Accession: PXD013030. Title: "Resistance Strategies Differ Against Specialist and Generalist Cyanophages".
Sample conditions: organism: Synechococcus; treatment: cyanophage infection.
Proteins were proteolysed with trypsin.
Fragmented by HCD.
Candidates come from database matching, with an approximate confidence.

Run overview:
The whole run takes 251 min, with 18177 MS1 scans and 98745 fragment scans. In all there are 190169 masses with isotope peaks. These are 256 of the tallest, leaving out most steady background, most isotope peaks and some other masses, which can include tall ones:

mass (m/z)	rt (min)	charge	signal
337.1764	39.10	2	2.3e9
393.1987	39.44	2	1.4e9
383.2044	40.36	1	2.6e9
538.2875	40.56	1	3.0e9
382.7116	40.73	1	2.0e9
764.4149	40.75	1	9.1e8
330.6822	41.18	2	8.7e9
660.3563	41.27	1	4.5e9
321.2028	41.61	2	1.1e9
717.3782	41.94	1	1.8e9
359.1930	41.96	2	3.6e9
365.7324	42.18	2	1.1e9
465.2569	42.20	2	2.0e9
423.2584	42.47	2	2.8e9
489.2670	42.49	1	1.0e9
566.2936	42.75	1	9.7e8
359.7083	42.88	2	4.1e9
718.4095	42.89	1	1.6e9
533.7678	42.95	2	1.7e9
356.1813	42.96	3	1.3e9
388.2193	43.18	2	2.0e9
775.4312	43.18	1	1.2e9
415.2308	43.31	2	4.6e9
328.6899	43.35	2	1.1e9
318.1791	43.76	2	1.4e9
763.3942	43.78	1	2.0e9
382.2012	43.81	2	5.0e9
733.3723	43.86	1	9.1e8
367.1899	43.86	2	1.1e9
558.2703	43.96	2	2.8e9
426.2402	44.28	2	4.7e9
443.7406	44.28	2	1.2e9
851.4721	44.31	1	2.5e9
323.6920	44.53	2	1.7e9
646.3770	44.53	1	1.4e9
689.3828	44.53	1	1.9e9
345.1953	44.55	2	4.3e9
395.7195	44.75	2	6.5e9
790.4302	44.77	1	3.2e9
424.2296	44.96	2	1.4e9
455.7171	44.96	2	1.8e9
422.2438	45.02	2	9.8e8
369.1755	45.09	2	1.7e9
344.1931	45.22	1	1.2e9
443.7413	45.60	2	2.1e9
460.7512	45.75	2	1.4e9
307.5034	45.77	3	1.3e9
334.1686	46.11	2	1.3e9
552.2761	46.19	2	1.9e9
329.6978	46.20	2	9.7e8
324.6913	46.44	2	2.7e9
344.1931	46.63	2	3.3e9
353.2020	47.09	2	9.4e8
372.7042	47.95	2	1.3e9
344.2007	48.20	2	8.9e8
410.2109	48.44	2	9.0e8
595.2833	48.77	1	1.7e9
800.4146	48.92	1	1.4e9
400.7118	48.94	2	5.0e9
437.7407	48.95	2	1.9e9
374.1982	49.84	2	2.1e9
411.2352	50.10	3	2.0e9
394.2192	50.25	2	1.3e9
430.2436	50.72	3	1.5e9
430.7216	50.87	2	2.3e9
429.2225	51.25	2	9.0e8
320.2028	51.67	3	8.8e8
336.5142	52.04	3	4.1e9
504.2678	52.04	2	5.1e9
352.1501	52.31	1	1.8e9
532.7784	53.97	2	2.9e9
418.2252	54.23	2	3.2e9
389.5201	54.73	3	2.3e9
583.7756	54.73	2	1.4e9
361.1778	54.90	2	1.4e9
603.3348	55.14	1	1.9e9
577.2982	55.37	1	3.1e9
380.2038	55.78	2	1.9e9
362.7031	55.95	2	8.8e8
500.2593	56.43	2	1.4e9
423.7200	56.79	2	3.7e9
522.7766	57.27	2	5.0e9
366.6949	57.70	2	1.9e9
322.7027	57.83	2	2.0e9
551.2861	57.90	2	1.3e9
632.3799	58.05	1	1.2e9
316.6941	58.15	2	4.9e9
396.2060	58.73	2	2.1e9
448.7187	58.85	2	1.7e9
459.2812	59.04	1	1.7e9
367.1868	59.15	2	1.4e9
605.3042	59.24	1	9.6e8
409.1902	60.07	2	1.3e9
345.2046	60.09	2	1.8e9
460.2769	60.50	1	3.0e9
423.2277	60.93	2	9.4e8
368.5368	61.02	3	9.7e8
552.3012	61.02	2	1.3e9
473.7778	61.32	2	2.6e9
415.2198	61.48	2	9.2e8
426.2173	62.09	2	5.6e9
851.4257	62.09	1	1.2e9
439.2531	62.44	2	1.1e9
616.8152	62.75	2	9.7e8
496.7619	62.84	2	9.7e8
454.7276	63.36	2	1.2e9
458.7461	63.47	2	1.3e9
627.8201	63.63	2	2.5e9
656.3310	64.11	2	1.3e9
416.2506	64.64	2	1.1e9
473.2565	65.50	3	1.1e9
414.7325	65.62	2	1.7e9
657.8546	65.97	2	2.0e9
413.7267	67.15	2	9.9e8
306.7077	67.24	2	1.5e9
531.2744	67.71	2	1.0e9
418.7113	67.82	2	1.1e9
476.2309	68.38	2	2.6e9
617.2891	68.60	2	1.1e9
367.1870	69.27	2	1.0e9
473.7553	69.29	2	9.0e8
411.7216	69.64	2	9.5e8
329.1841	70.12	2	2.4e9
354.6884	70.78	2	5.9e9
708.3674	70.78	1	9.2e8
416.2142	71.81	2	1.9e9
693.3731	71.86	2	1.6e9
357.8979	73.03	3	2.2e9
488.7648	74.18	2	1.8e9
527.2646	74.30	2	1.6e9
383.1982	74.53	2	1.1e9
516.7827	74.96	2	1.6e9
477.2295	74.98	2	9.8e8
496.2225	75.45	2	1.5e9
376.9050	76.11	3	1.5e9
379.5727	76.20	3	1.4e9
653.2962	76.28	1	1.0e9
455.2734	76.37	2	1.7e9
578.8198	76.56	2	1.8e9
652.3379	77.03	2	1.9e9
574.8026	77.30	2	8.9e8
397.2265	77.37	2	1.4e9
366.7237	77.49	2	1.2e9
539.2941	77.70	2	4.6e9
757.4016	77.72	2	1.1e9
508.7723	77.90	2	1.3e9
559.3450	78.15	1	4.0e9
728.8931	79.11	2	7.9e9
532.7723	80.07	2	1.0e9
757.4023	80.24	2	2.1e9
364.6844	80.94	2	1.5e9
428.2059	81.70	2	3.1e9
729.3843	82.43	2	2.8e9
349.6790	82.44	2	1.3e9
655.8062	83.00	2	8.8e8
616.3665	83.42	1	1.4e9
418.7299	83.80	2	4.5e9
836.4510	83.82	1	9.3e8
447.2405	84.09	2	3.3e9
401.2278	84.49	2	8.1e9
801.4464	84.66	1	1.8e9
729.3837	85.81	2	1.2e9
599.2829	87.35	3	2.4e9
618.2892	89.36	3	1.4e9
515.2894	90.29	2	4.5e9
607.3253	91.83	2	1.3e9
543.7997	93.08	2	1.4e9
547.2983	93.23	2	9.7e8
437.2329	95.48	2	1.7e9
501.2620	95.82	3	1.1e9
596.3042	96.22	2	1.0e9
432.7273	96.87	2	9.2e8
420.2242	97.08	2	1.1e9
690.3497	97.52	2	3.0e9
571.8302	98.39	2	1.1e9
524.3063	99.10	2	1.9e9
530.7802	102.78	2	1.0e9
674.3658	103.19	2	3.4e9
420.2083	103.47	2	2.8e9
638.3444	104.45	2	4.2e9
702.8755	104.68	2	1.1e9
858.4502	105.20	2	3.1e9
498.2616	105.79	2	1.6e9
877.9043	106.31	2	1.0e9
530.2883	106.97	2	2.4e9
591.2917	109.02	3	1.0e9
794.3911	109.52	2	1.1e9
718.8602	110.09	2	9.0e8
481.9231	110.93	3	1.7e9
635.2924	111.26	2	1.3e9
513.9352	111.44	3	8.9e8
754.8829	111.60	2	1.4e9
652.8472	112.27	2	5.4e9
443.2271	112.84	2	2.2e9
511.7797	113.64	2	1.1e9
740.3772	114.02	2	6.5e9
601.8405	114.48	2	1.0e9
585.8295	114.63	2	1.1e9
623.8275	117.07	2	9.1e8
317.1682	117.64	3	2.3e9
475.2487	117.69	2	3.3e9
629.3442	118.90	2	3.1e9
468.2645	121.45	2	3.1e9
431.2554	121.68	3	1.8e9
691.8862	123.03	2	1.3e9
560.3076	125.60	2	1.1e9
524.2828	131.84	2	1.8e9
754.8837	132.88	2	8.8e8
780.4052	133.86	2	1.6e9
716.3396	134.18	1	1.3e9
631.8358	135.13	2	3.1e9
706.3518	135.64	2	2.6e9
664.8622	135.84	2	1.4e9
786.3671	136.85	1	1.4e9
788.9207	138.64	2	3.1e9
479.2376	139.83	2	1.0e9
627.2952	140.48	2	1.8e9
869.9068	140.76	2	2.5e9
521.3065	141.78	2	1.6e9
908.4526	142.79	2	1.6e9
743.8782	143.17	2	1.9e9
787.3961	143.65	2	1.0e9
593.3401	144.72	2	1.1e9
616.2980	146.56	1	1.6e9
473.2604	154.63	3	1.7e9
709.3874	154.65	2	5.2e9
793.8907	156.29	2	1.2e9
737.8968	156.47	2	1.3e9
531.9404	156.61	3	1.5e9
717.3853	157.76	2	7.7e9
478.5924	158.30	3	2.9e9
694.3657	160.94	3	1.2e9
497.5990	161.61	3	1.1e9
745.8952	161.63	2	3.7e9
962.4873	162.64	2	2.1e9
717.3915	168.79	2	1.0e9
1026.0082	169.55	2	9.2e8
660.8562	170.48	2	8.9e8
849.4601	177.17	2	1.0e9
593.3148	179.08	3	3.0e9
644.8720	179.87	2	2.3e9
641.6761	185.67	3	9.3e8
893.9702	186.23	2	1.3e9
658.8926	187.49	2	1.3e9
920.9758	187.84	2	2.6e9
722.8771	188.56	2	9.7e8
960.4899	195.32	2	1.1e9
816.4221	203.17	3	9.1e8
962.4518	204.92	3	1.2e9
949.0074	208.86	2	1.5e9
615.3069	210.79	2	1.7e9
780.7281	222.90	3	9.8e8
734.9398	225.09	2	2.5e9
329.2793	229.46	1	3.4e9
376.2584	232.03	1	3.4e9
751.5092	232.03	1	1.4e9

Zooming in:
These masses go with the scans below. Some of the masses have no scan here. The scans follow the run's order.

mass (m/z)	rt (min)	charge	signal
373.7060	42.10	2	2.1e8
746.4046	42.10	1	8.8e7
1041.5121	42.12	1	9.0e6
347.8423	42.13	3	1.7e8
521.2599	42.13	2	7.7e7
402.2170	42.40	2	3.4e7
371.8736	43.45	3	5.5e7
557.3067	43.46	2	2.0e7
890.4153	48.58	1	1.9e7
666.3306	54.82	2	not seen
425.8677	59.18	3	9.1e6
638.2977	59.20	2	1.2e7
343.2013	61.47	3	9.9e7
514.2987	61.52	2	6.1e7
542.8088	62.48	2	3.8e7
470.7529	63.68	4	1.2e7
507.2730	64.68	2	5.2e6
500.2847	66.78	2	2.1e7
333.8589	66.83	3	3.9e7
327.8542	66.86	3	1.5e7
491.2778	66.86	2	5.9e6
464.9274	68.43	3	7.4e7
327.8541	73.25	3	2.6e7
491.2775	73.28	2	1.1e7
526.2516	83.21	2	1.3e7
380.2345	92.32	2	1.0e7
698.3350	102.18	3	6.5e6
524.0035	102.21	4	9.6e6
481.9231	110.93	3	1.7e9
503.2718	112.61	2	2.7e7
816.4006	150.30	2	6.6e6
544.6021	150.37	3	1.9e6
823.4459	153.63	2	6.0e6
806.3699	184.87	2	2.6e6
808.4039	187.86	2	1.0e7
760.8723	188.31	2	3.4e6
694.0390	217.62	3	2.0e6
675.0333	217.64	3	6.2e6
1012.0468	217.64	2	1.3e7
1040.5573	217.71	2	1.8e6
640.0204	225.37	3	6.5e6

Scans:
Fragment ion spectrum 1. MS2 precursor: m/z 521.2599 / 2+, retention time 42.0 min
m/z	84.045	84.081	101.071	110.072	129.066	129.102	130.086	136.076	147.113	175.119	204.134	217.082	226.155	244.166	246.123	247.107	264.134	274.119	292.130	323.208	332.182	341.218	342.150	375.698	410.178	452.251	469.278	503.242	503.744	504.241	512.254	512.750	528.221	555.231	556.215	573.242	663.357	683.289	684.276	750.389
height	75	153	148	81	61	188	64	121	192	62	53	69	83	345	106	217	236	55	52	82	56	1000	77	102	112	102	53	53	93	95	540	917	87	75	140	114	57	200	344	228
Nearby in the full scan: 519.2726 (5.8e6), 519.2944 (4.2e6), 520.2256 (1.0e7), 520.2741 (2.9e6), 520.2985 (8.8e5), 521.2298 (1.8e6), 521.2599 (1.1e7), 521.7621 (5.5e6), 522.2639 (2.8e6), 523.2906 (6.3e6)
Ions assigned:
147.113	y1
244.166	y2
341.218	y3
469.278	y4
663.357	y6
332.182	y6++
750.389	y7
375.698	y7++
292.130	b2
573.242	b5
129.102	y1-H2O
130.086	y1-NH3
226.155	y2-H2O
323.208	y3-H2O
452.251	y4-NH3
274.119	b2-H2O
555.231	b5-H2O
556.215	b5-NH3
683.289	b6-H2O
684.276	b6-NH3
342.150	b6-H2O++
101.071	a1
264.134	a2
512.254	precursor-H2O++
512.750	precursor-NH3++
410.178	int. SGHQ
84.045	immonium Q-NH3
84.081	immonium K-NH3
110.072	immonium H
136.076	immonium Y
Plausible peptides: {"QYSGHQPPK": "secure, 99%"}

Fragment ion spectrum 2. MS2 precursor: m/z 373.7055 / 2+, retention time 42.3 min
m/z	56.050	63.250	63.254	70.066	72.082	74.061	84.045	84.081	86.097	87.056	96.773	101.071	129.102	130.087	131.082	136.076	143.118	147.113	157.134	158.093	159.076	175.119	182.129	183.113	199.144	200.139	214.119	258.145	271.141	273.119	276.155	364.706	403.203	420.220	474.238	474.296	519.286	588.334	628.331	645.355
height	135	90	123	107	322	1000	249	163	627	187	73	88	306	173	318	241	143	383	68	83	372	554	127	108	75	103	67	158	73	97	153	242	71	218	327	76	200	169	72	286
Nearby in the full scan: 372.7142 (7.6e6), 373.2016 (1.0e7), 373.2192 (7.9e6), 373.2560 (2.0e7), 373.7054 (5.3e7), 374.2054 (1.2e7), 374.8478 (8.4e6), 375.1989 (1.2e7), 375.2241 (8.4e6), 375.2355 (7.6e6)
Ions assigned:
147.113	y1
276.155	y2
474.296	y4
588.334	y5
645.355	y6
159.076	b2
273.119	b3
129.102	y1-H2O
130.087	y1-NH3
258.145	y2-H2O
628.331	y6-NH3
74.061	a1
131.082	a2
199.144	int. VV
214.119	int. NV
271.141	int. GNV
72.082	immonium V
84.045	immonium E-H2O
84.081	immonium K-NH3
87.056	immonium N
Plausible peptides: {"TGNVVEK": "secure, 99%"}

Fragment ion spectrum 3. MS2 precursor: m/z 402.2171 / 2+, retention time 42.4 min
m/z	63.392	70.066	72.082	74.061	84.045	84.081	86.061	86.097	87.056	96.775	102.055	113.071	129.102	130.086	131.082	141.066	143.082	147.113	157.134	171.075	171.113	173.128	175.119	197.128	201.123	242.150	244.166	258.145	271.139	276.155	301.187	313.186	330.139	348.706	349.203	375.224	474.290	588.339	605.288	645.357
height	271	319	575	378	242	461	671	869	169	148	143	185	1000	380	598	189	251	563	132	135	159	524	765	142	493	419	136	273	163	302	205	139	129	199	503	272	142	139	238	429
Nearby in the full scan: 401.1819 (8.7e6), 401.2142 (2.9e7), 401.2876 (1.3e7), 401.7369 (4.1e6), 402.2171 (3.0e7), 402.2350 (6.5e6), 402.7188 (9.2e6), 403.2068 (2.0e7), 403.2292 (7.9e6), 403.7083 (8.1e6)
Against scan 2, this peptide measures about 57.02 Da heavier. Recurring here: that scan's y1, y2, y4, y5 and y6. Moved by the same mass: that scan's b3 to 330.139.
Ions assigned:
147.113	y1
276.155	y2
375.224	y3
474.290	y4
588.339	y5
645.357	y6
330.139	b3
129.102	y1-H2O
130.086	y1-NH3
258.145	y2-H2O
131.082	a1
271.139	int. GNV
313.186	int. NVV
72.082	immonium V
74.061	immonium T
84.045	immonium E-H2O
84.081	immonium K-NH3
87.056	immonium N
102.055	immonium E
Plausible peptides: {"[Carbamidomethyl]-TGNVVEK": "probable, 90%"}

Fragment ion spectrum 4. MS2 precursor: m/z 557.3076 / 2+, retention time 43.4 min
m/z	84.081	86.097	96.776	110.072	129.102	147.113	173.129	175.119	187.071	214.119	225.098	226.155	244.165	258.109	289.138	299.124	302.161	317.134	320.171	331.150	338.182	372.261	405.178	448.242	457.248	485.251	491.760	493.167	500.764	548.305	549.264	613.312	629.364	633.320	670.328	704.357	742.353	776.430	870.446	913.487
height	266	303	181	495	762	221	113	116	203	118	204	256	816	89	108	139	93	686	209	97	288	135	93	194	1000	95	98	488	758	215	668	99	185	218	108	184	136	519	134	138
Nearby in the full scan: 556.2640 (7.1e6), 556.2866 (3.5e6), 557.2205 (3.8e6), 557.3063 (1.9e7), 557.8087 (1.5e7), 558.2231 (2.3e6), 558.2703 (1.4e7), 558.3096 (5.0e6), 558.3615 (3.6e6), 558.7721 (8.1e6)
Ions assigned:
147.113	y1
244.165	y2
372.261	y3
629.364	y5
776.430	y6
913.487	y7
457.248	y7++
500.764	y8++
338.182	b3
485.251	b4
613.312	b5
742.353	b6
870.446	b7
129.102	y1-H2O
226.155	y2-H2O
448.242	y7-H2O++
491.760	y8-H2O++
320.171	b3-H2O
173.129	a2
548.305	precursor-H2O++
225.098	int. SH
258.109	int. QE
405.178	int. FQE
84.081	immonium K-NH3
86.097	immonium L/I
110.072	immonium H
Plausible peptides: {"ISHFQEKPK": "secure, 99%"}

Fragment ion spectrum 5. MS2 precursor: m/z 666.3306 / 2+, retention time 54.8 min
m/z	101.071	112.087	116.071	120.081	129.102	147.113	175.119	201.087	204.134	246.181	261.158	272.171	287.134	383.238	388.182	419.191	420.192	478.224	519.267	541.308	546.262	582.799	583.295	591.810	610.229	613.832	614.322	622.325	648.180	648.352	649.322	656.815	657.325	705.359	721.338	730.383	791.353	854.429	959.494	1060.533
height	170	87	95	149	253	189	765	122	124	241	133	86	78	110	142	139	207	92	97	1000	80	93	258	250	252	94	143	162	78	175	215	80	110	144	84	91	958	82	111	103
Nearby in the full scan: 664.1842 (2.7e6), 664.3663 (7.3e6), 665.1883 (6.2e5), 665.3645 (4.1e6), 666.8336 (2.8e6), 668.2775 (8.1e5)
Ions assigned:
175.119	y1
478.224	y4
791.353	y7
541.308	b4
854.429	b7
287.134	y2-NH3
657.325	precursor-H2O++
112.087	immonium R-NH3
Plausible peptides: {"[Carbamidomethyl]-RLVDPSESSER": "outside chance, 25%", "RLVD[Carbamidomethyl]PSESSER": "outside chance, 5%", "another sequence or form": "favoured, 70%"}
Positional isomers that this scan does not fully resolve.

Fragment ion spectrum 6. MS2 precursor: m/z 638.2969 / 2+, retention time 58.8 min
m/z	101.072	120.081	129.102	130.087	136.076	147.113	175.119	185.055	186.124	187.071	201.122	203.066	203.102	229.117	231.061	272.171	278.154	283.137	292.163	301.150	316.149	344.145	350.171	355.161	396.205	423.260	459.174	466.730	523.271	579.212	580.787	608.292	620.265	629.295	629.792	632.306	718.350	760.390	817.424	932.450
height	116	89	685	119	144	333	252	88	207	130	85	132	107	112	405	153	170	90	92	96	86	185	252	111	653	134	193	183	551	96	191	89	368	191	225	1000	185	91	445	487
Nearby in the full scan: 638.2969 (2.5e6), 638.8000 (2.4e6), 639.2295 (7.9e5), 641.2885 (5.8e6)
Ions assigned:
147.113	y1
278.154	y2
632.306	y5
817.424	y7
932.450	y8
466.730	y8++
523.271	y9++
580.787	y10++
231.061	b2
344.145	b3
459.174	b4
129.102	y1-H2O
130.087	y1-NH3
203.066	a2
316.149	a3
629.295	precursor-H2O++
186.124	int. GK
201.122	int. DL-CO
229.117	int. DL
301.150	int. DGK
355.161	int. PEQ
101.072	immonium Q
629.792	precursor-H2O++ iso1
Plausible peptides: {"DDLDGKPEQMK": "secure, 99%"}

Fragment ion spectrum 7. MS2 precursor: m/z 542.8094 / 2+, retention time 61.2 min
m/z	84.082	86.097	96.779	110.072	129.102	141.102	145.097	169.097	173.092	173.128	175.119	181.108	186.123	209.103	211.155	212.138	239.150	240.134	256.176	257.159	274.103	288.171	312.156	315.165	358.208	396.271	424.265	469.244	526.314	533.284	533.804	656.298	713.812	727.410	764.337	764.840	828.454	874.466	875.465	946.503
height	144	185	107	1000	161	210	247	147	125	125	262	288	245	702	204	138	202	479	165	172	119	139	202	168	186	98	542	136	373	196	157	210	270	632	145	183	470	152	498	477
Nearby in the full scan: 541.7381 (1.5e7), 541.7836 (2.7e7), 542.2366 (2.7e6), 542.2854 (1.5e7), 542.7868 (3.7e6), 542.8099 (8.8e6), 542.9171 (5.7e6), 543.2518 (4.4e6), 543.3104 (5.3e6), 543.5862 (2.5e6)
Ions assigned:
175.119	y1
727.410	y6
828.454	y7
257.159	b2
358.208	b3
239.150	b2-H2O
240.134	b2-NH3
533.804	precursor-H2O++
86.097	immonium L/I
Plausible peptides: {"AK[Carbamidomethyl]TPQDVLR": "outside chance, 30%", "[Carbamidomethyl]-AKTPQDVLR": "outside chance, 5%", "another sequence or form": "favoured, 65%"}
Positional isomers that this scan does not fully resolve.

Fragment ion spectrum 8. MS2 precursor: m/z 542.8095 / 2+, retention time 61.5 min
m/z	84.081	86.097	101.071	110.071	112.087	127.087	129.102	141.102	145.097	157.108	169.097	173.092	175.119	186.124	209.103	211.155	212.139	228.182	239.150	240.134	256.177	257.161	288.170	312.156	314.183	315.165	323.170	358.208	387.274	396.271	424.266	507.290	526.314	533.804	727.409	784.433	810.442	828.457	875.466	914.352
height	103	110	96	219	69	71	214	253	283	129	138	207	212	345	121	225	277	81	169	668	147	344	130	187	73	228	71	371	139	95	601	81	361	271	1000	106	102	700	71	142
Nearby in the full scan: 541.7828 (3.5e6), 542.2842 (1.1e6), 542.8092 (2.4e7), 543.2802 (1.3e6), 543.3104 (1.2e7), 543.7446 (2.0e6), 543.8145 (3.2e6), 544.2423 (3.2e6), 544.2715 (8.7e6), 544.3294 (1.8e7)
Ions assigned:
175.119	y1
387.274	y3
727.409	y6
828.457	y7
507.290	y8++
257.161	b2
358.208	b3
157.108	y1-H2O
810.442	y7-H2O
239.150	b2-H2O
240.134	b2-NH3
533.804	precursor-H2O++
86.097	immonium L/I
101.071	immonium Q
112.087	immonium R-NH3
Plausible peptides: {"AK[Carbamidomethyl]TPQDVLR": "uncertain, 50%", "another sequence or form": "uncertain, 50%"}

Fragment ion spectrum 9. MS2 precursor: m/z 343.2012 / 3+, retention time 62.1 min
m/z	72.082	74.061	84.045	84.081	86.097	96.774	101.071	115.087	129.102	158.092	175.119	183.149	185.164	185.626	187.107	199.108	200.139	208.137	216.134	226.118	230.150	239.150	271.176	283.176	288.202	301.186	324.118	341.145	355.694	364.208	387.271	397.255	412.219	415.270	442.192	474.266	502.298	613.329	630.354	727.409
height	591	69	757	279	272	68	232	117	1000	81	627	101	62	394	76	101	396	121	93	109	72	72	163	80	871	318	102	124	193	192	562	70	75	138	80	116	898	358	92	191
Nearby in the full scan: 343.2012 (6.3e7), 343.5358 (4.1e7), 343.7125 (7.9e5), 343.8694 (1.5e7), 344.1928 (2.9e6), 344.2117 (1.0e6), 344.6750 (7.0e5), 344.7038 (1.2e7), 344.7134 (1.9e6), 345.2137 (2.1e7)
Ions assigned:
175.119	y1
288.202	y2
387.271	y3
502.298	y4
630.354	y5
727.409	y6
364.208	y6++
200.139	b2
301.186	b3
158.092	y1-NH3
271.176	y2-NH3
185.626	y3-NH3++
613.329	y5-NH3
355.694	y6-NH3++
283.176	b3-H2O
199.108	int. TP
226.118	int. PQ
230.150	int. KT
341.145	int. PQD
442.192	int. TPQD
72.082	immonium V
74.061	immonium T
84.045	immonium Q-NH3
84.081	immonium K-NH3
86.097	immonium L/I
101.071	immonium Q
Plausible peptides: {"AKTPQDVLR": "secure, 99%"}

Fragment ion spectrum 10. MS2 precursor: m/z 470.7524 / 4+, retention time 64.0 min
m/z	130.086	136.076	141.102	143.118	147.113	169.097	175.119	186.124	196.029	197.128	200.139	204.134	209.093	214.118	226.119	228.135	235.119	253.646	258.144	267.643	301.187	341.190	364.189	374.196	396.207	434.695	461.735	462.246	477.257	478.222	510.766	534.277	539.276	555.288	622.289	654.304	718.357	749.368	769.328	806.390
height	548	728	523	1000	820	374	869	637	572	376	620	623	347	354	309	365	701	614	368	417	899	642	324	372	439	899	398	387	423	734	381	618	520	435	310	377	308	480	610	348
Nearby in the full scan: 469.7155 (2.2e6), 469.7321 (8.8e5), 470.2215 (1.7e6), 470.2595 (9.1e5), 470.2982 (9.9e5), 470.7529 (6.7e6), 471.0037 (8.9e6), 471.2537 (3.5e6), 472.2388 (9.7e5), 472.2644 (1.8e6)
Ions assigned:
147.113	y1
204.134	y2
341.190	y3
555.288	y5
749.368	y7
510.766	y10++
534.277	b4
267.643	b4++
374.196	b6++
130.086	y1-NH3
186.124	y2-H2O
Plausible peptides: {"[Carbamidomethyl]-NKPHVNIGTIGHVDHGK": "outside chance, 35%", "NKPH[Carbamidomethyl]VNIGTIGHVDHGK": "outside chance, 20%", "NKPHVNIGTIGH[Carbamidomethyl]VDHGK": "outside chance, 15%", "another sequence or form": "outside chance, 30%"}
Positional isomers that this scan does not fully resolve.

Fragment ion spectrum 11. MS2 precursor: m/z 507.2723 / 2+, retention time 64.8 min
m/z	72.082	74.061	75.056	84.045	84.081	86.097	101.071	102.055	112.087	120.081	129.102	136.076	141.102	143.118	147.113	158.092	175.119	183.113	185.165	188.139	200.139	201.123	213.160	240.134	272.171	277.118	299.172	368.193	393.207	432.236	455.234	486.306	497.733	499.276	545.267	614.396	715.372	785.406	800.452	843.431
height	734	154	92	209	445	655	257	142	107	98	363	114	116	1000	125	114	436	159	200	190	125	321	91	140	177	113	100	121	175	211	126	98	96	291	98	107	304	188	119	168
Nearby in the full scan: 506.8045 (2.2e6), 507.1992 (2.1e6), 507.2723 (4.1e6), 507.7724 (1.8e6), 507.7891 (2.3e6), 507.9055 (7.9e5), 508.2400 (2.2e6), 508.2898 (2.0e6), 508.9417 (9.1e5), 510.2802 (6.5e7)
Ions assigned:
175.119	y1
272.171	y2
486.306	y4
715.372	y6
843.431	y7
299.172	b2
158.092	y1-NH3
143.118	a1
74.061	immonium T
84.045	immonium Q-NH3
86.097	immonium L/I
101.071	immonium Q
112.087	immonium R-NH3
Plausible peptides: {"[Carbamidomethyl]-IQNDTIPR": "probable, 90%"}

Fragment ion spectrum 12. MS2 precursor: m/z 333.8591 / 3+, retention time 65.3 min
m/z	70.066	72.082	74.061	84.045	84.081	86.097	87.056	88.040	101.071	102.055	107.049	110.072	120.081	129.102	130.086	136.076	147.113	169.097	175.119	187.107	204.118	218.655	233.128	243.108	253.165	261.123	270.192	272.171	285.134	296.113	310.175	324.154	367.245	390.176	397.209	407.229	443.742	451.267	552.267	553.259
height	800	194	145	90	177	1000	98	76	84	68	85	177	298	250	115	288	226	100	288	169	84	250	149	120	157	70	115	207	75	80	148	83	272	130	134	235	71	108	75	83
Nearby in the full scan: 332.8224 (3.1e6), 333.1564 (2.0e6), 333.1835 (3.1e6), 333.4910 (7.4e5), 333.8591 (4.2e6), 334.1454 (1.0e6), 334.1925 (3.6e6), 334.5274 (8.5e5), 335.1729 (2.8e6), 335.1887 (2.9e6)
Ions assigned:
147.113	y1
74.061	y1++
310.175	y2
407.229	y3
204.118	y3++
443.742	y7++
270.192	b2
367.245	b3
129.102	y1-H2O
130.086	y1-NH3
253.165	b2-NH3
175.119	b3-H2O++
233.128	int. PY-CO
261.123	int. PY
324.154	int. PPE
70.066	immonium P
84.045	immonium E-H2O
84.081	immonium K-NH3
86.097	immonium L/I
102.055	immonium E
136.076	immonium Y
Plausible peptides: {"IRPPEPYK": "secure, 99%"}

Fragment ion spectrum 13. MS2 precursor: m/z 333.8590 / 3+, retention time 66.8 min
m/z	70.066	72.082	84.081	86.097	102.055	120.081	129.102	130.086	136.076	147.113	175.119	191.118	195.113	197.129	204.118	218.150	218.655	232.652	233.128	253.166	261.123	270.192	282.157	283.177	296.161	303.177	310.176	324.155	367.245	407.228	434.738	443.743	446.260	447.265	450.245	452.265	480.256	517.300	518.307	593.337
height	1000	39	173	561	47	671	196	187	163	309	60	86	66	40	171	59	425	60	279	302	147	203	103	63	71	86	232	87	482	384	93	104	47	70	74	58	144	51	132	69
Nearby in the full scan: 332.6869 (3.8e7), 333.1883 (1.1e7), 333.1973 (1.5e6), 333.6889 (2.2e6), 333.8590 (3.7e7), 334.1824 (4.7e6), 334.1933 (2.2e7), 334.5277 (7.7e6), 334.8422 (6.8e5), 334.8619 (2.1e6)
Same precursor as scan 12, but 2 min later. Recurring here: scan 12's b2, b3, y1, y2, y3, y3++ and y7++.
Ions assigned:
147.113	y1
310.176	y2
407.228	y3
204.118	y3++
443.743	y7++
270.192	b2
367.245	b3
232.652	b4++
593.337	b5
129.102	y1-H2O
130.086	y1-NH3
434.738	y7-H2O++
253.166	b2-NH3
175.119	b3-H2O++
195.113	int. PP
233.128	int. PY-CO
261.123	int. PY
324.155	int. PPE
480.256	int. RPPE
70.066	immonium P
84.081	immonium K-NH3
86.097	immonium L/I
102.055	immonium E
136.076	immonium Y
Plausible peptides: {"IRPPEPYK": "secure, 99%"}

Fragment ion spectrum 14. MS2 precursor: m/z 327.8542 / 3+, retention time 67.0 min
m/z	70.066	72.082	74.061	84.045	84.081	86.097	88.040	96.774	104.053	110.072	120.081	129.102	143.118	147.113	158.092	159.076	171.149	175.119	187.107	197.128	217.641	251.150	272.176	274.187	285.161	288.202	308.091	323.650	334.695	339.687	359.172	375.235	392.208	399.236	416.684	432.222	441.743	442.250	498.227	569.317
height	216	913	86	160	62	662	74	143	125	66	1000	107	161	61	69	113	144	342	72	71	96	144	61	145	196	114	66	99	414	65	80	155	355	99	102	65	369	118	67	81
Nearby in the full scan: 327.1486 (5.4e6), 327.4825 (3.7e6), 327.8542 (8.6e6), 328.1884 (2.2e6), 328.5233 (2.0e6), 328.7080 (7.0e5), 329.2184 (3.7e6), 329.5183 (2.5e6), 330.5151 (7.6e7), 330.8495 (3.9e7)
Ions assigned:
175.119	y1
375.235	y3
569.317	y4
285.161	y4++
334.695	y5++
392.208	y6++
441.743	y7++
158.092	y1-NH3
171.149	a2
72.082	immonium V
86.097	immonium L/I
88.040	immonium D
110.072	immonium H
Plausible peptides: {"VVDVH[Carbamidomethyl]ISR": "probable, 90%"}

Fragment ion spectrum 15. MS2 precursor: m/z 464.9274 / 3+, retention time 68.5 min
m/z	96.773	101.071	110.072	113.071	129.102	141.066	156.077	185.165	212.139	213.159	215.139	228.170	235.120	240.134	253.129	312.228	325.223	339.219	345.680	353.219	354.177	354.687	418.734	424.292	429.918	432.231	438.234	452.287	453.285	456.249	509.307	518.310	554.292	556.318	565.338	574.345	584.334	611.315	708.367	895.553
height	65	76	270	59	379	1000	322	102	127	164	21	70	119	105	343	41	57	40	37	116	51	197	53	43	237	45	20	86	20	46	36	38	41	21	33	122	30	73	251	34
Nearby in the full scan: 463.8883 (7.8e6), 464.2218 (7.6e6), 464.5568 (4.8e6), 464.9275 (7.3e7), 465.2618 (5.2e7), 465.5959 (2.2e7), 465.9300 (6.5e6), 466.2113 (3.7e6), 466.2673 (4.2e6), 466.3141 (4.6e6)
Ions assigned: -
Plausible peptides: no peptide assigned

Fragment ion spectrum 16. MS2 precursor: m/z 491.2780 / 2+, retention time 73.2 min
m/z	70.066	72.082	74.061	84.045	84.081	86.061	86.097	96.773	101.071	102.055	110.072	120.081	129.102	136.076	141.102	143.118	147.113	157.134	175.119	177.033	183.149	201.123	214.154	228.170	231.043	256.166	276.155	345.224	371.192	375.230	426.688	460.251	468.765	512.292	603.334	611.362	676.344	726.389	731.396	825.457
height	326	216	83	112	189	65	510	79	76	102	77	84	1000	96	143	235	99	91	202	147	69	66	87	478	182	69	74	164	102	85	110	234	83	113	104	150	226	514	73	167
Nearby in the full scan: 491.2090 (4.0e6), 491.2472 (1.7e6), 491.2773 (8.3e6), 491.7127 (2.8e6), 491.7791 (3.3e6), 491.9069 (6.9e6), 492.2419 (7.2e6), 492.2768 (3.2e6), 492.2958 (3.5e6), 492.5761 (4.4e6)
Ions assigned:
175.119	y1
512.292	y4
611.362	y5
726.389	y6
825.457	y7
256.166	b2
371.192	b3
129.102	a1
228.170	a2
201.123	int. IS
72.082	immonium V
86.097	immonium L/I
110.072	immonium H
Plausible peptides: {"[Carbamidomethyl]-VVDVHISR": "probable, 85%", "another sequence or form": "outside chance, 15%"}

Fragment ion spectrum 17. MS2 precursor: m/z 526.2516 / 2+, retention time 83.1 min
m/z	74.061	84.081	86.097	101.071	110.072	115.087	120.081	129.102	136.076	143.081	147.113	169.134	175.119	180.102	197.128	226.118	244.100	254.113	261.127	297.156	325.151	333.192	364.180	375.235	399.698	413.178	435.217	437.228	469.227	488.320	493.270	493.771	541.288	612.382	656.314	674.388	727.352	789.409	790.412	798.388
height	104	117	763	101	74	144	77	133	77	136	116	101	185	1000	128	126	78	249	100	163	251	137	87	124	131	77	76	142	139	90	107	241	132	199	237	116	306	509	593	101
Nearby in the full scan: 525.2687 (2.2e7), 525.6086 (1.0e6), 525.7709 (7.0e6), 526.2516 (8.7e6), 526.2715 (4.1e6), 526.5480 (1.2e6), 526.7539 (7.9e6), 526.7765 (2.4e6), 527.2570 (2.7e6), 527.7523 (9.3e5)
Ions assigned:
147.113	y1
333.192	y2
541.288	y4
656.314	y5
727.352	y6
364.180	y6++
798.388	y7
399.698	y7++
435.217	y8++
254.113	b3
325.151	b4
129.102	y1-H2O
226.118	a3
297.156	a4
84.081	immonium K-NH3
101.071	immonium Q
110.072	immonium H
Plausible peptides: {"[Gln->pyro-Glu]-QAAAADAHWK": "secure, 99%"}

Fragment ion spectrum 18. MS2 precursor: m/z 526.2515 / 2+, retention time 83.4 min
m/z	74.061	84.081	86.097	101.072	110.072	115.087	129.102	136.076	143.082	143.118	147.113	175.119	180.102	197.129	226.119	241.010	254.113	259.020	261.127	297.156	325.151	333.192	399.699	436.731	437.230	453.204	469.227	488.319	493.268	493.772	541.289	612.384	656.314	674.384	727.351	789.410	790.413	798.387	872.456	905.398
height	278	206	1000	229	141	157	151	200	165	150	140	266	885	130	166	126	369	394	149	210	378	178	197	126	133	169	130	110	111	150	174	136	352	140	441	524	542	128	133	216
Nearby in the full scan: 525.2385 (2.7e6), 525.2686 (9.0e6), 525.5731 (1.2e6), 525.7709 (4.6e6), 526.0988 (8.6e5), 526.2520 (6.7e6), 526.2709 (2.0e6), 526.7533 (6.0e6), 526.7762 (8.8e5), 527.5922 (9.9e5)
The same precursor as scan 17 and at about the same time. Shared peaks include that scan's b4, y1, y2, y4, y5, y6, y7 and y7++.
Ions assigned:
147.113	y1
333.192	y2
541.289	y4
656.314	y5
727.351	y6
798.387	y7
399.699	y7++
254.113	b3
325.151	b4
905.398	b9
453.204	b9++
129.102	y1-H2O
226.119	a3
297.156	a4
84.081	immonium K-NH3
101.072	immonium Q
110.072	immonium H
Plausible peptides: {"[Gln->pyro-Glu]-QAAAADAHWK": "secure, 99%"}

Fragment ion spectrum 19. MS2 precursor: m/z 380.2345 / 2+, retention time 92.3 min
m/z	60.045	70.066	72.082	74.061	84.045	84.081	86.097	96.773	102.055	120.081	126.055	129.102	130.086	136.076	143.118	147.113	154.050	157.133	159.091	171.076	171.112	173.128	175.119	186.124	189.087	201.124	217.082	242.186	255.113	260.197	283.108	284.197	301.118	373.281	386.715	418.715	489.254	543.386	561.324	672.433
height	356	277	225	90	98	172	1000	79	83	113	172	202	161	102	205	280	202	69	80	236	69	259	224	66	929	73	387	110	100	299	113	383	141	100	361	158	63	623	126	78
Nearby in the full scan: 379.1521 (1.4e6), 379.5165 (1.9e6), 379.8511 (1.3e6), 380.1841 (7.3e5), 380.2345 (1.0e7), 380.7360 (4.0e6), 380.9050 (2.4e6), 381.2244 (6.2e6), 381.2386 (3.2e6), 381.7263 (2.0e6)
Ions assigned:
147.113	y1
260.197	y2
373.281	y3
543.386	y5
672.433	y6
217.082	b2
129.102	y1-H2O
130.086	y1-NH3
242.186	y2-H2O
60.045	a1
189.087	a2
143.118	int. GL-CO
171.112	int. GL
284.197	int. GLL
84.045	immonium E-H2O
84.081	immonium K-NH3
86.097	immonium L/I
102.055	immonium E
Plausible peptides: {"SEGLLLK": "secure, 99%"}

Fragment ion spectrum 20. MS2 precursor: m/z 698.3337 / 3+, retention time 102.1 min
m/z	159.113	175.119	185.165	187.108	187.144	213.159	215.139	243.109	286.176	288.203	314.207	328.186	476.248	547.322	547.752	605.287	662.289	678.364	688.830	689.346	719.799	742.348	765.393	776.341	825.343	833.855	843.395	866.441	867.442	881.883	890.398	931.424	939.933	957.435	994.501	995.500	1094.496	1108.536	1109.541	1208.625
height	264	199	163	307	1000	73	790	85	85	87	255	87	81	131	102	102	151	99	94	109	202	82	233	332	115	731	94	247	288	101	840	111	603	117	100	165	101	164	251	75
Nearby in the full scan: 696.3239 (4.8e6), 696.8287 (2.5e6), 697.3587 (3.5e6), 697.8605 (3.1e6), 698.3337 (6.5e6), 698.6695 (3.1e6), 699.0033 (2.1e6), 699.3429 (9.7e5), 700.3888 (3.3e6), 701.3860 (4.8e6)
Ions assigned:
175.119	y1
476.248	y4
605.287	y5
742.348	y6
843.395	y7
957.435	y8
1094.496	y9
547.752	y9++
662.289	y11++
719.799	y12++
776.341	y13++
833.855	y14++
890.398	y15++
939.933	y16++
215.139	b2
314.207	b3
825.343	y14-NH3++
881.883	y15-NH3++
931.424	y16-NH3++
867.442	b8-NH3
187.144	a2
185.165	int. LV-CO
213.159	int. LV
328.186	int. VID
Plausible peptides: {"TLVIDIDNDHNTHETAER": "secure, 99%"}
Probable co-eluting peptide: SVVNQTSMSATIR (2+, m/z 697.36): b2 187.108, b3 286.176, y2 288.203, y5 547.322, y6 678.364, y7 765.393, y8 866.441, y9 994.501, y10 1108.536

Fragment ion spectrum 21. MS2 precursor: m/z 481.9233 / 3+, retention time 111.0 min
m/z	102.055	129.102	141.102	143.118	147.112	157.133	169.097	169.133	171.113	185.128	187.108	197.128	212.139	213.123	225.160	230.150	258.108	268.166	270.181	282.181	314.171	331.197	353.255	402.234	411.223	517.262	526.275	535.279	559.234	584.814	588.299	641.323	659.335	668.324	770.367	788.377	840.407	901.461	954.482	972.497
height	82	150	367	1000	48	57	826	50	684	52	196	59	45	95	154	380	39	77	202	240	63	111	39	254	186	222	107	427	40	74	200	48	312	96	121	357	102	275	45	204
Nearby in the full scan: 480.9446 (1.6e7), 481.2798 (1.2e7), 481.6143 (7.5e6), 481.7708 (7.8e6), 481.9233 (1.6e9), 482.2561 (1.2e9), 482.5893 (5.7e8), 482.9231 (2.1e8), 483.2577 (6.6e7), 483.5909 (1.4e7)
Ions assigned: -
Plausible peptides: unidentified

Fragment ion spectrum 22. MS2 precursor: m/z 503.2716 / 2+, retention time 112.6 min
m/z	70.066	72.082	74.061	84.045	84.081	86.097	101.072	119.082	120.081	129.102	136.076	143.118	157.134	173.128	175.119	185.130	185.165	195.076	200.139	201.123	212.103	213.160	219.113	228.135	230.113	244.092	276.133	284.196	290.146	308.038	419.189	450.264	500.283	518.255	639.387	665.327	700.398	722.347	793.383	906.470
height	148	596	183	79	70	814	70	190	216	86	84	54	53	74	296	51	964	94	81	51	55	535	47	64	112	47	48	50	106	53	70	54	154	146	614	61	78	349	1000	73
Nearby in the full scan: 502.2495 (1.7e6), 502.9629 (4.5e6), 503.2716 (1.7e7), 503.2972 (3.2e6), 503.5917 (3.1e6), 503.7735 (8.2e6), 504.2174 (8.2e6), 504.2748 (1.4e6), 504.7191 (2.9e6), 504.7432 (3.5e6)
Ions assigned:
175.119	y1
290.146	y2
419.189	y3
518.255	y4
665.327	y5
722.347	y6
793.383	y7
906.470	y8
213.160	b2
284.196	b3
185.165	a2
157.134	int. LA-CO
185.130	int. LA
276.133	int. AGF
72.082	immonium V
84.045	immonium E-H2O
86.097	immonium L/I
120.081	immonium F
Plausible peptides: {"VLAGFVEDR": "secure, 99%"}

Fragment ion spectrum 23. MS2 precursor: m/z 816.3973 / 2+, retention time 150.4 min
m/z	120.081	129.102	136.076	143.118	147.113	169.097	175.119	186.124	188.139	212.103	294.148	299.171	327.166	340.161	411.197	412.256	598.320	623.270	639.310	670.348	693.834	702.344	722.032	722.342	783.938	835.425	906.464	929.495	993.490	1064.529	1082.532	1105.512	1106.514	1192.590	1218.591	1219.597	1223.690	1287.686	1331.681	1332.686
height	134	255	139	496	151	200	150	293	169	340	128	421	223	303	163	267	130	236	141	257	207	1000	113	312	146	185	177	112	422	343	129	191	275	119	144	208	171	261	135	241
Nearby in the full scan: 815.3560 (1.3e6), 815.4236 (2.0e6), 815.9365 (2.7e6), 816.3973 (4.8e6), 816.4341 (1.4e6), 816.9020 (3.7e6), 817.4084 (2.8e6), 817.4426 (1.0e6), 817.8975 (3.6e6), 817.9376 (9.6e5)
Ions assigned:
147.113	y1
294.148	y2
623.270	y5
722.342	y6
835.425	y7
906.464	y8
993.490	y9
1064.529	y10
1192.590	y11
702.344	y13++
639.310	b6
129.102	y1-H2O
929.495	y9-CH4SO
670.348	y13-CH4SO++
693.834	y13-NH3++
340.161	int. PNQ
411.197	int. PNQA
Plausible peptides: {"LDPNQASALVDDVM[Oxidation]K": "secure, 99%"}

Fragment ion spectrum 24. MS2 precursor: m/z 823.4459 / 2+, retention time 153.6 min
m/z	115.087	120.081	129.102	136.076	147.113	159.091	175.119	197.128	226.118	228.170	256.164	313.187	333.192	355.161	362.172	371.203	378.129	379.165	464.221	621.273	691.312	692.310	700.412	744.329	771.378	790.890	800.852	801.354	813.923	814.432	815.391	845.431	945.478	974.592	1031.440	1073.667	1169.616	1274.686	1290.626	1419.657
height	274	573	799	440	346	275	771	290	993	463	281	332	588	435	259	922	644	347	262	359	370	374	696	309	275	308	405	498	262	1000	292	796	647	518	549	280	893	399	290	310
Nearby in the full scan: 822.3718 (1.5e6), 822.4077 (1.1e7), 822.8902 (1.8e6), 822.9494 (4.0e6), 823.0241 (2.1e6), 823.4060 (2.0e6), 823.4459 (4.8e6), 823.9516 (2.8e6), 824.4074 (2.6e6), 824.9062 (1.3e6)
Ions assigned:
175.119	y1
700.412	y7
1274.686	y12
371.203	b3
945.478	b8
814.432	precursor-NH3++
313.187	int. QAL
120.081	immonium F
Plausible peptides: {"RVDQALFDQVAGVAR picked at isotope +1": "uncertain, 55%", "another sequence or form": "uncertain, 45%"}

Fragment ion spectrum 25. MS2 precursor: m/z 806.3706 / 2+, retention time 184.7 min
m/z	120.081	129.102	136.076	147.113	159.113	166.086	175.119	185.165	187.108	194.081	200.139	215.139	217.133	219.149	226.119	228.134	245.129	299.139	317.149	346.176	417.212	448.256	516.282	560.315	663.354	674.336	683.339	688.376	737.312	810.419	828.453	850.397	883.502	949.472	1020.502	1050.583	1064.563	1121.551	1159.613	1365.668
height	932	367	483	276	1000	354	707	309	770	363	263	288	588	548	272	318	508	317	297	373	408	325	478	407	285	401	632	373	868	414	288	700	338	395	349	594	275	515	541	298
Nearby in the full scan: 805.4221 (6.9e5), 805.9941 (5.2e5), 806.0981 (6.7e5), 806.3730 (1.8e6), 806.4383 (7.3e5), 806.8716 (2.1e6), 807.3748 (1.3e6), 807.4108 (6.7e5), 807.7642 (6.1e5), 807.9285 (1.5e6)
Ions assigned:
147.113	y1
448.256	y3
663.354	y5
810.419	y6
129.102	y1-H2O
1020.502	y8-H2O
120.081	immonium F
Plausible peptides: {"SNEDQDIFSQLM[Carbamidomethyl]K": "uncertain, 40%", "another sequence or form": "uncertain, 60%"}

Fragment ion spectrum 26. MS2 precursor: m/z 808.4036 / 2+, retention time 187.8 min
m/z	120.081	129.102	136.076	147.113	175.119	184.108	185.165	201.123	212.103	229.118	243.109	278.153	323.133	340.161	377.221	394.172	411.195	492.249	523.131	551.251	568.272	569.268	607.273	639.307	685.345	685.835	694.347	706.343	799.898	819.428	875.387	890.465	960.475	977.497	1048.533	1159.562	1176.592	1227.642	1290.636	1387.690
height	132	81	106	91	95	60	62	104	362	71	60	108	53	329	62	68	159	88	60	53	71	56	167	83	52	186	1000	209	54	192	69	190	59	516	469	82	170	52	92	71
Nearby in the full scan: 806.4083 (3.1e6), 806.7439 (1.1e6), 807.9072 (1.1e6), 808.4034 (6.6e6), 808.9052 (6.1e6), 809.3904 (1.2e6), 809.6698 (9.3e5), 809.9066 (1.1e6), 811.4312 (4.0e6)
Relative to scan 23, the neutral mass is about 15.99 Da lighter. Shared peaks include that scan's b6 and y1. Shifted by that mass: that scan's y2 to 278.153, y5 to 607.273, y6 to 706.343, y7 to 819.428, y8 to 890.465.
Ions assigned:
147.113	y1
278.153	y2
377.221	y3
492.249	y4
607.273	y5
706.343	y6
819.428	y7
890.465	y8
977.497	y9
1048.533	y10
1176.592	y11
1290.636	y12
1387.690	y13
694.347	y13++
229.118	b2
568.272	b5
639.307	b6
129.102	y1-H2O
960.475	y9-NH3
1159.562	y11-NH3
685.345	y13-H2O++
685.835	y13-NH3++
551.251	b5-NH3
201.123	a2
184.108	int. PN-CO
212.103	int. PN
243.109	int. NQ
340.161	int. PNQ
411.195	int. PNQA
569.268	int. PNQASA
Plausible peptides: {"LDPNQASALVDDVMK": "secure, 99%"}

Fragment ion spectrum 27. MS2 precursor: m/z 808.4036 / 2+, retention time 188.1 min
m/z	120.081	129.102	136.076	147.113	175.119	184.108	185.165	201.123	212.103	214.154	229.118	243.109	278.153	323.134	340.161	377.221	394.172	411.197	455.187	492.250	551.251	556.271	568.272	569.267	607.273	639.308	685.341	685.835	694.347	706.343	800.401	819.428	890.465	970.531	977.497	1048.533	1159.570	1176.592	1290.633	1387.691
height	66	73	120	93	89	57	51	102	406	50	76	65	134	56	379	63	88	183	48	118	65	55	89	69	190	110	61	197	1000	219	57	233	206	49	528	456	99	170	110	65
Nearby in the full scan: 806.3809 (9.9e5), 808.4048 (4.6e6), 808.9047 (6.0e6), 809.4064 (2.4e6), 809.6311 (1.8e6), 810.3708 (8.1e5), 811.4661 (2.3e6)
The same precursor as scan 26 and at about the same time. Recurring here: scan 26's y7, y8, y9, y10, y11, y12, y13 and y13++.
Ions assigned:
147.113	y1
278.153	y2
377.221	y3
492.250	y4
607.273	y5
706.343	y6
819.428	y7
890.465	y8
977.497	y9
1048.533	y10
1176.592	y11
1290.633	y12
1387.691	y13
694.347	y13++
229.118	b2
568.272	b5
639.308	b6
129.102	y1-H2O
1159.570	y11-NH3
685.341	y13-H2O++
685.835	y13-NH3++
551.251	b5-NH3
201.123	a2
184.108	int. PN-CO
212.103	int. PN
243.109	int. NQ
340.161	int. PNQ
411.197	int. PNQA
455.187	int. DPNQ
569.267	int. PNQASA
Plausible peptides: {"LDPNQASALVDDVMK": "secure, 99%"}

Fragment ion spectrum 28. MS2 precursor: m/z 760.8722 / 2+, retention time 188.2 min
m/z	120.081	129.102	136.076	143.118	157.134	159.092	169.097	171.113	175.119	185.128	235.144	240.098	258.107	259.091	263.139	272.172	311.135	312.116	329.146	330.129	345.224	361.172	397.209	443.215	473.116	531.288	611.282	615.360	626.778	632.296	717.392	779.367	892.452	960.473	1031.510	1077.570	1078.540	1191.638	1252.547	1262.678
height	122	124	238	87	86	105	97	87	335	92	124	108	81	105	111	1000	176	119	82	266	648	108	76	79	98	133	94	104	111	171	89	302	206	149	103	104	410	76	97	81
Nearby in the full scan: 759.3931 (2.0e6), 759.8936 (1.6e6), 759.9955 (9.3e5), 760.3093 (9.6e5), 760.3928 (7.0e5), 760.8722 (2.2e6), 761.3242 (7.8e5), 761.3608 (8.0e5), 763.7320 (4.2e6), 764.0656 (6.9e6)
Ions assigned:
175.119	y1
272.172	y2
632.296	y6
779.367	y7
892.452	y8
1078.540	y9
259.091	b2
330.129	b3
443.215	b4
312.116	b3-H2O
611.282	b5-H2O
157.134	int. AI-CO
185.128	int. AI
120.081	immonium F
159.092	immonium W
Plausible peptides: {"EEAIWLFGSTDPR": "secure, 99%"}

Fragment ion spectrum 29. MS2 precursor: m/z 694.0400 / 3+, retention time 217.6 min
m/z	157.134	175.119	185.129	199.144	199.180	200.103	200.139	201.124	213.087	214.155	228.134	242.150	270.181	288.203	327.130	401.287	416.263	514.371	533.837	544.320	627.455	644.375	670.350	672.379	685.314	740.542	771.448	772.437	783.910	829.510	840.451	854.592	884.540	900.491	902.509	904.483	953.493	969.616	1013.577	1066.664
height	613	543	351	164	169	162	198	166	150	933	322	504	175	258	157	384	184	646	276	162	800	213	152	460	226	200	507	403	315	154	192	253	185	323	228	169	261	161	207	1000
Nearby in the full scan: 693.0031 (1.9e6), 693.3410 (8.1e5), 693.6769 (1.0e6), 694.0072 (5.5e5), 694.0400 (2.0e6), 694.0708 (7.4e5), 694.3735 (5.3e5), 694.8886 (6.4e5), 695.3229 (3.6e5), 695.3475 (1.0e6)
Ions assigned:
175.119	y1
288.203	y2
401.287	y3
514.371	y4
627.455	y5
740.542	y6
969.616	y8
1066.664	y9
533.837	y9++
242.150	b2
685.314	b6
214.155	a2
157.134	int. LA-CO
185.129	int. LA
200.139	int. NL-CO
213.087	int. PD
228.134	int. NL
327.130	int. PDN
Plausible peptides: {"[Carbamidomethyl]-ALADQEQNSPDNLLLLLR": "uncertain, 40%", "ALAD[Carbamidomethyl]QEQNSPDNLLLLLR": "outside chance, 10%", "ALADQE[Carbamidomethyl]QNSPDNLLLLLR": "outside chance, 10%", "another sequence or form": "uncertain, 40%"}
Positional isomers that this scan does not fully resolve.

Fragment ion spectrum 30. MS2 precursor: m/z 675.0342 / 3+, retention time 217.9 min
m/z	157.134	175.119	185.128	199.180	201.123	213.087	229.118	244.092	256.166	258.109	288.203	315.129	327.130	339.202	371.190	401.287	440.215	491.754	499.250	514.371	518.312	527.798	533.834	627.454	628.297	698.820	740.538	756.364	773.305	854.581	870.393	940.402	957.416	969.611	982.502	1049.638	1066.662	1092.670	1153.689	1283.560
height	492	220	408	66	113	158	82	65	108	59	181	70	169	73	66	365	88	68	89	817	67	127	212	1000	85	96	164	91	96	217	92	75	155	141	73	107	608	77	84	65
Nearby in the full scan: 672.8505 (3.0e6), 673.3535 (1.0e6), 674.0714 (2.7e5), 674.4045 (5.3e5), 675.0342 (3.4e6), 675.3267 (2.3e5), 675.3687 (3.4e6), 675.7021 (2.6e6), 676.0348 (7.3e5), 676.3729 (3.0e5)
Ions assigned:
175.119	y1
288.203	y2
401.287	y3
514.371	y4
627.454	y5
740.538	y6
854.581	y7
969.611	y8
1066.662	y9
533.834	y9++
1153.689	y10
185.128	b2
256.166	b3
371.190	b4
499.250	b5
628.297	b6
870.393	b8
1283.560	b12
1049.638	y9-NH3
940.402	b9-NH3
157.134	a2
213.087	int. PD
244.092	int. DQ
258.109	int. QE
315.129	int. ADQ
327.130	int. PDN
440.215	int. PDNL
Plausible peptides: {"ALADQEQNSPDNLLLLLR": "secure, 99%"}

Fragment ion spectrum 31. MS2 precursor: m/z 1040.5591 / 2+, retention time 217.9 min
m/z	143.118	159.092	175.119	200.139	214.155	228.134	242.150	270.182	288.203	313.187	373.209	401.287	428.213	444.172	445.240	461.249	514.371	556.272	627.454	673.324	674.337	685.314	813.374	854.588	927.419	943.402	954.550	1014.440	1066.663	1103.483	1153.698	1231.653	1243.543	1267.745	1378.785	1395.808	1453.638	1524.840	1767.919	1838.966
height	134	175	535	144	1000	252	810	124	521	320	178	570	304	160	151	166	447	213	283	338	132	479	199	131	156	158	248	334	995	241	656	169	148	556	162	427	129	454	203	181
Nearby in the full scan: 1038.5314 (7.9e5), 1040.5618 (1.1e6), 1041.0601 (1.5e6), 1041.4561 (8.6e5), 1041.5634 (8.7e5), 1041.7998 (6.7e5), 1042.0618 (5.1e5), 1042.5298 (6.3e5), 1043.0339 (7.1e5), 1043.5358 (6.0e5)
Against scan 30, this peptide measures about 57.02 Da heavier. The peaks in common include that scan's y1, y2, y3, y4, y5, y7, y9 and y10. Shifted by that mass: that scan's b2 to 242.150, b3 to 313.187, b4 to 428.213, b5 to 556.272, b6 to 685.314.
Ions assigned:
175.119	y1
288.203	y2
401.287	y3
514.371	y4
627.454	y5
854.588	y7
1066.663	y9
1153.698	y10
1267.745	y11
1395.808	y12
1524.840	y13
1767.919	y15
1838.966	y16
242.150	b2
313.187	b3
428.213	b4
556.272	b5
685.314	b6
813.374	b7
927.419	b8
1014.440	b9
214.155	a2
200.139	int. NL-CO
228.134	int. NL
444.172	int. ADQE
Plausible peptides: {"[Carbamidomethyl]-ALADQEQNSPDNLLLLLR": "favoured, 65%", "another sequence or form": "outside chance, 35%"}

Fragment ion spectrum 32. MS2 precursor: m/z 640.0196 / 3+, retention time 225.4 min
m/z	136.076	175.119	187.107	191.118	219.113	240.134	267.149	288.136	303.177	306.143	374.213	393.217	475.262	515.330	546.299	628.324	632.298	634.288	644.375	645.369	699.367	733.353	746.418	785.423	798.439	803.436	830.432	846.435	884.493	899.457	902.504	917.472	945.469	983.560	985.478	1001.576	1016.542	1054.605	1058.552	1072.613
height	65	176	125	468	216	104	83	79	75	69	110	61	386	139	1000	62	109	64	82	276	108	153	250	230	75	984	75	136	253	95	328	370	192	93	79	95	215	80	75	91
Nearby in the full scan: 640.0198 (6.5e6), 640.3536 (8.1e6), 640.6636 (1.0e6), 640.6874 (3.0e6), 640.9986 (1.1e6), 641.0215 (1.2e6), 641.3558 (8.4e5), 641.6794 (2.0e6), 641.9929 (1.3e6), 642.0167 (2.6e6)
Ions assigned:
175.119	y1
303.177	y2
374.213	y3
475.262	y4
546.299	y5
645.369	y6
746.418	y7
803.436	y8
902.504	y9
1001.576	y10
1072.613	y11
219.113	b2
306.143	b3
634.288	b6
733.353	b7
846.435	b8
917.472	b9
1016.542	b10
785.423	y8-H2O
393.217	y8-H2O++
884.493	y9-H2O
983.560	y10-H2O
1054.605	y11-H2O
798.439	y16-NH3++
288.136	b3-H2O
899.457	b9-H2O
191.118	a2
Plausible peptides: {"AFSAEQVLAVVGTVATAQR": "secure, 99%"}

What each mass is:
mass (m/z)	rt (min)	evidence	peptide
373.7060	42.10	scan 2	TGNVVEK
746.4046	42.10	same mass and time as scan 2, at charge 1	TGNVVEK
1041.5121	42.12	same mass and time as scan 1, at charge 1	QYSGHQPPK
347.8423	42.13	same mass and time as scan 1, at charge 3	QYSGHQPPK
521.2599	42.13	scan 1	QYSGHQPPK
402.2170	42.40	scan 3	[Carbamidomethyl]-TGNVVEK
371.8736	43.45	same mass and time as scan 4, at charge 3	ISHFQEKPK
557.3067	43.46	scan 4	ISHFQEKPK
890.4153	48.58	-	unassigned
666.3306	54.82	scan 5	[Carbamidomethyl]-RLVDPSESSER (only a guess)
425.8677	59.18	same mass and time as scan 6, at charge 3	DDLDGKPEQMK
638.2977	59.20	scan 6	DDLDGKPEQMK
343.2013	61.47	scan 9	AKTPQDVLR
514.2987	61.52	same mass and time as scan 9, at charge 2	AKTPQDVLR
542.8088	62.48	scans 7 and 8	AK[Carbamidomethyl]TPQDVLR (uncertain)
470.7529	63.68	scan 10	[Carbamidomethyl]-NKPHVNIGTIGHVDHGK (only a guess)
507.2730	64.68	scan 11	[Carbamidomethyl]-IQNDTIPR
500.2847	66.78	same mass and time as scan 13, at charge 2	IRPPEPYK
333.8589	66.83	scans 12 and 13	IRPPEPYK
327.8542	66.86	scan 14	VVDVH[Carbamidomethyl]ISR
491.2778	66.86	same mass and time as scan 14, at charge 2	VVDVH[Carbamidomethyl]ISR
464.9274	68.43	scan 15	unassigned
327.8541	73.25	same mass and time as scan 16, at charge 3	[Carbamidomethyl]-VVDVHISR
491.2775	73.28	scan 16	[Carbamidomethyl]-VVDVHISR
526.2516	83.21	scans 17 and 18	[Gln->pyro-Glu]-QAAAADAHWK
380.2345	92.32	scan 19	SEGLLLK
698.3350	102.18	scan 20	TLVIDIDNDHNTHETAER
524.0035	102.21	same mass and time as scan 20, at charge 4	TLVIDIDNDHNTHETAER
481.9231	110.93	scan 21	unassigned
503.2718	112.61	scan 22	VLAGFVEDR
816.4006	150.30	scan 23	LDPNQASALVDDVM[Oxidation]K
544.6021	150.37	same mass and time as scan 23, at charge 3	LDPNQASALVDDVM[Oxidation]K
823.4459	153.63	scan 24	RVDQALFDQVAGVAR picked at isotope +1 (uncertain)
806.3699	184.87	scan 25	SNEDQDIFSQLM[Carbamidomethyl]K (only a guess)
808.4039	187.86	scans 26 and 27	LDPNQASALVDDVMK
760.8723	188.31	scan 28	EEAIWLFGSTDPR
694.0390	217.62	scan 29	[Carbamidomethyl]-ALADQEQNSPDNLLLLLR (only a guess)
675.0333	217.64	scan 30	ALADQEQNSPDNLLLLLR
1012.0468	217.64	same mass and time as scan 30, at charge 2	ALADQEQNSPDNLLLLLR
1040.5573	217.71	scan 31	[Carbamidomethyl]-ALADQEQNSPDNLLLLLR (uncertain)
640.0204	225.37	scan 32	AFSAEQVLAVVGTVATAQR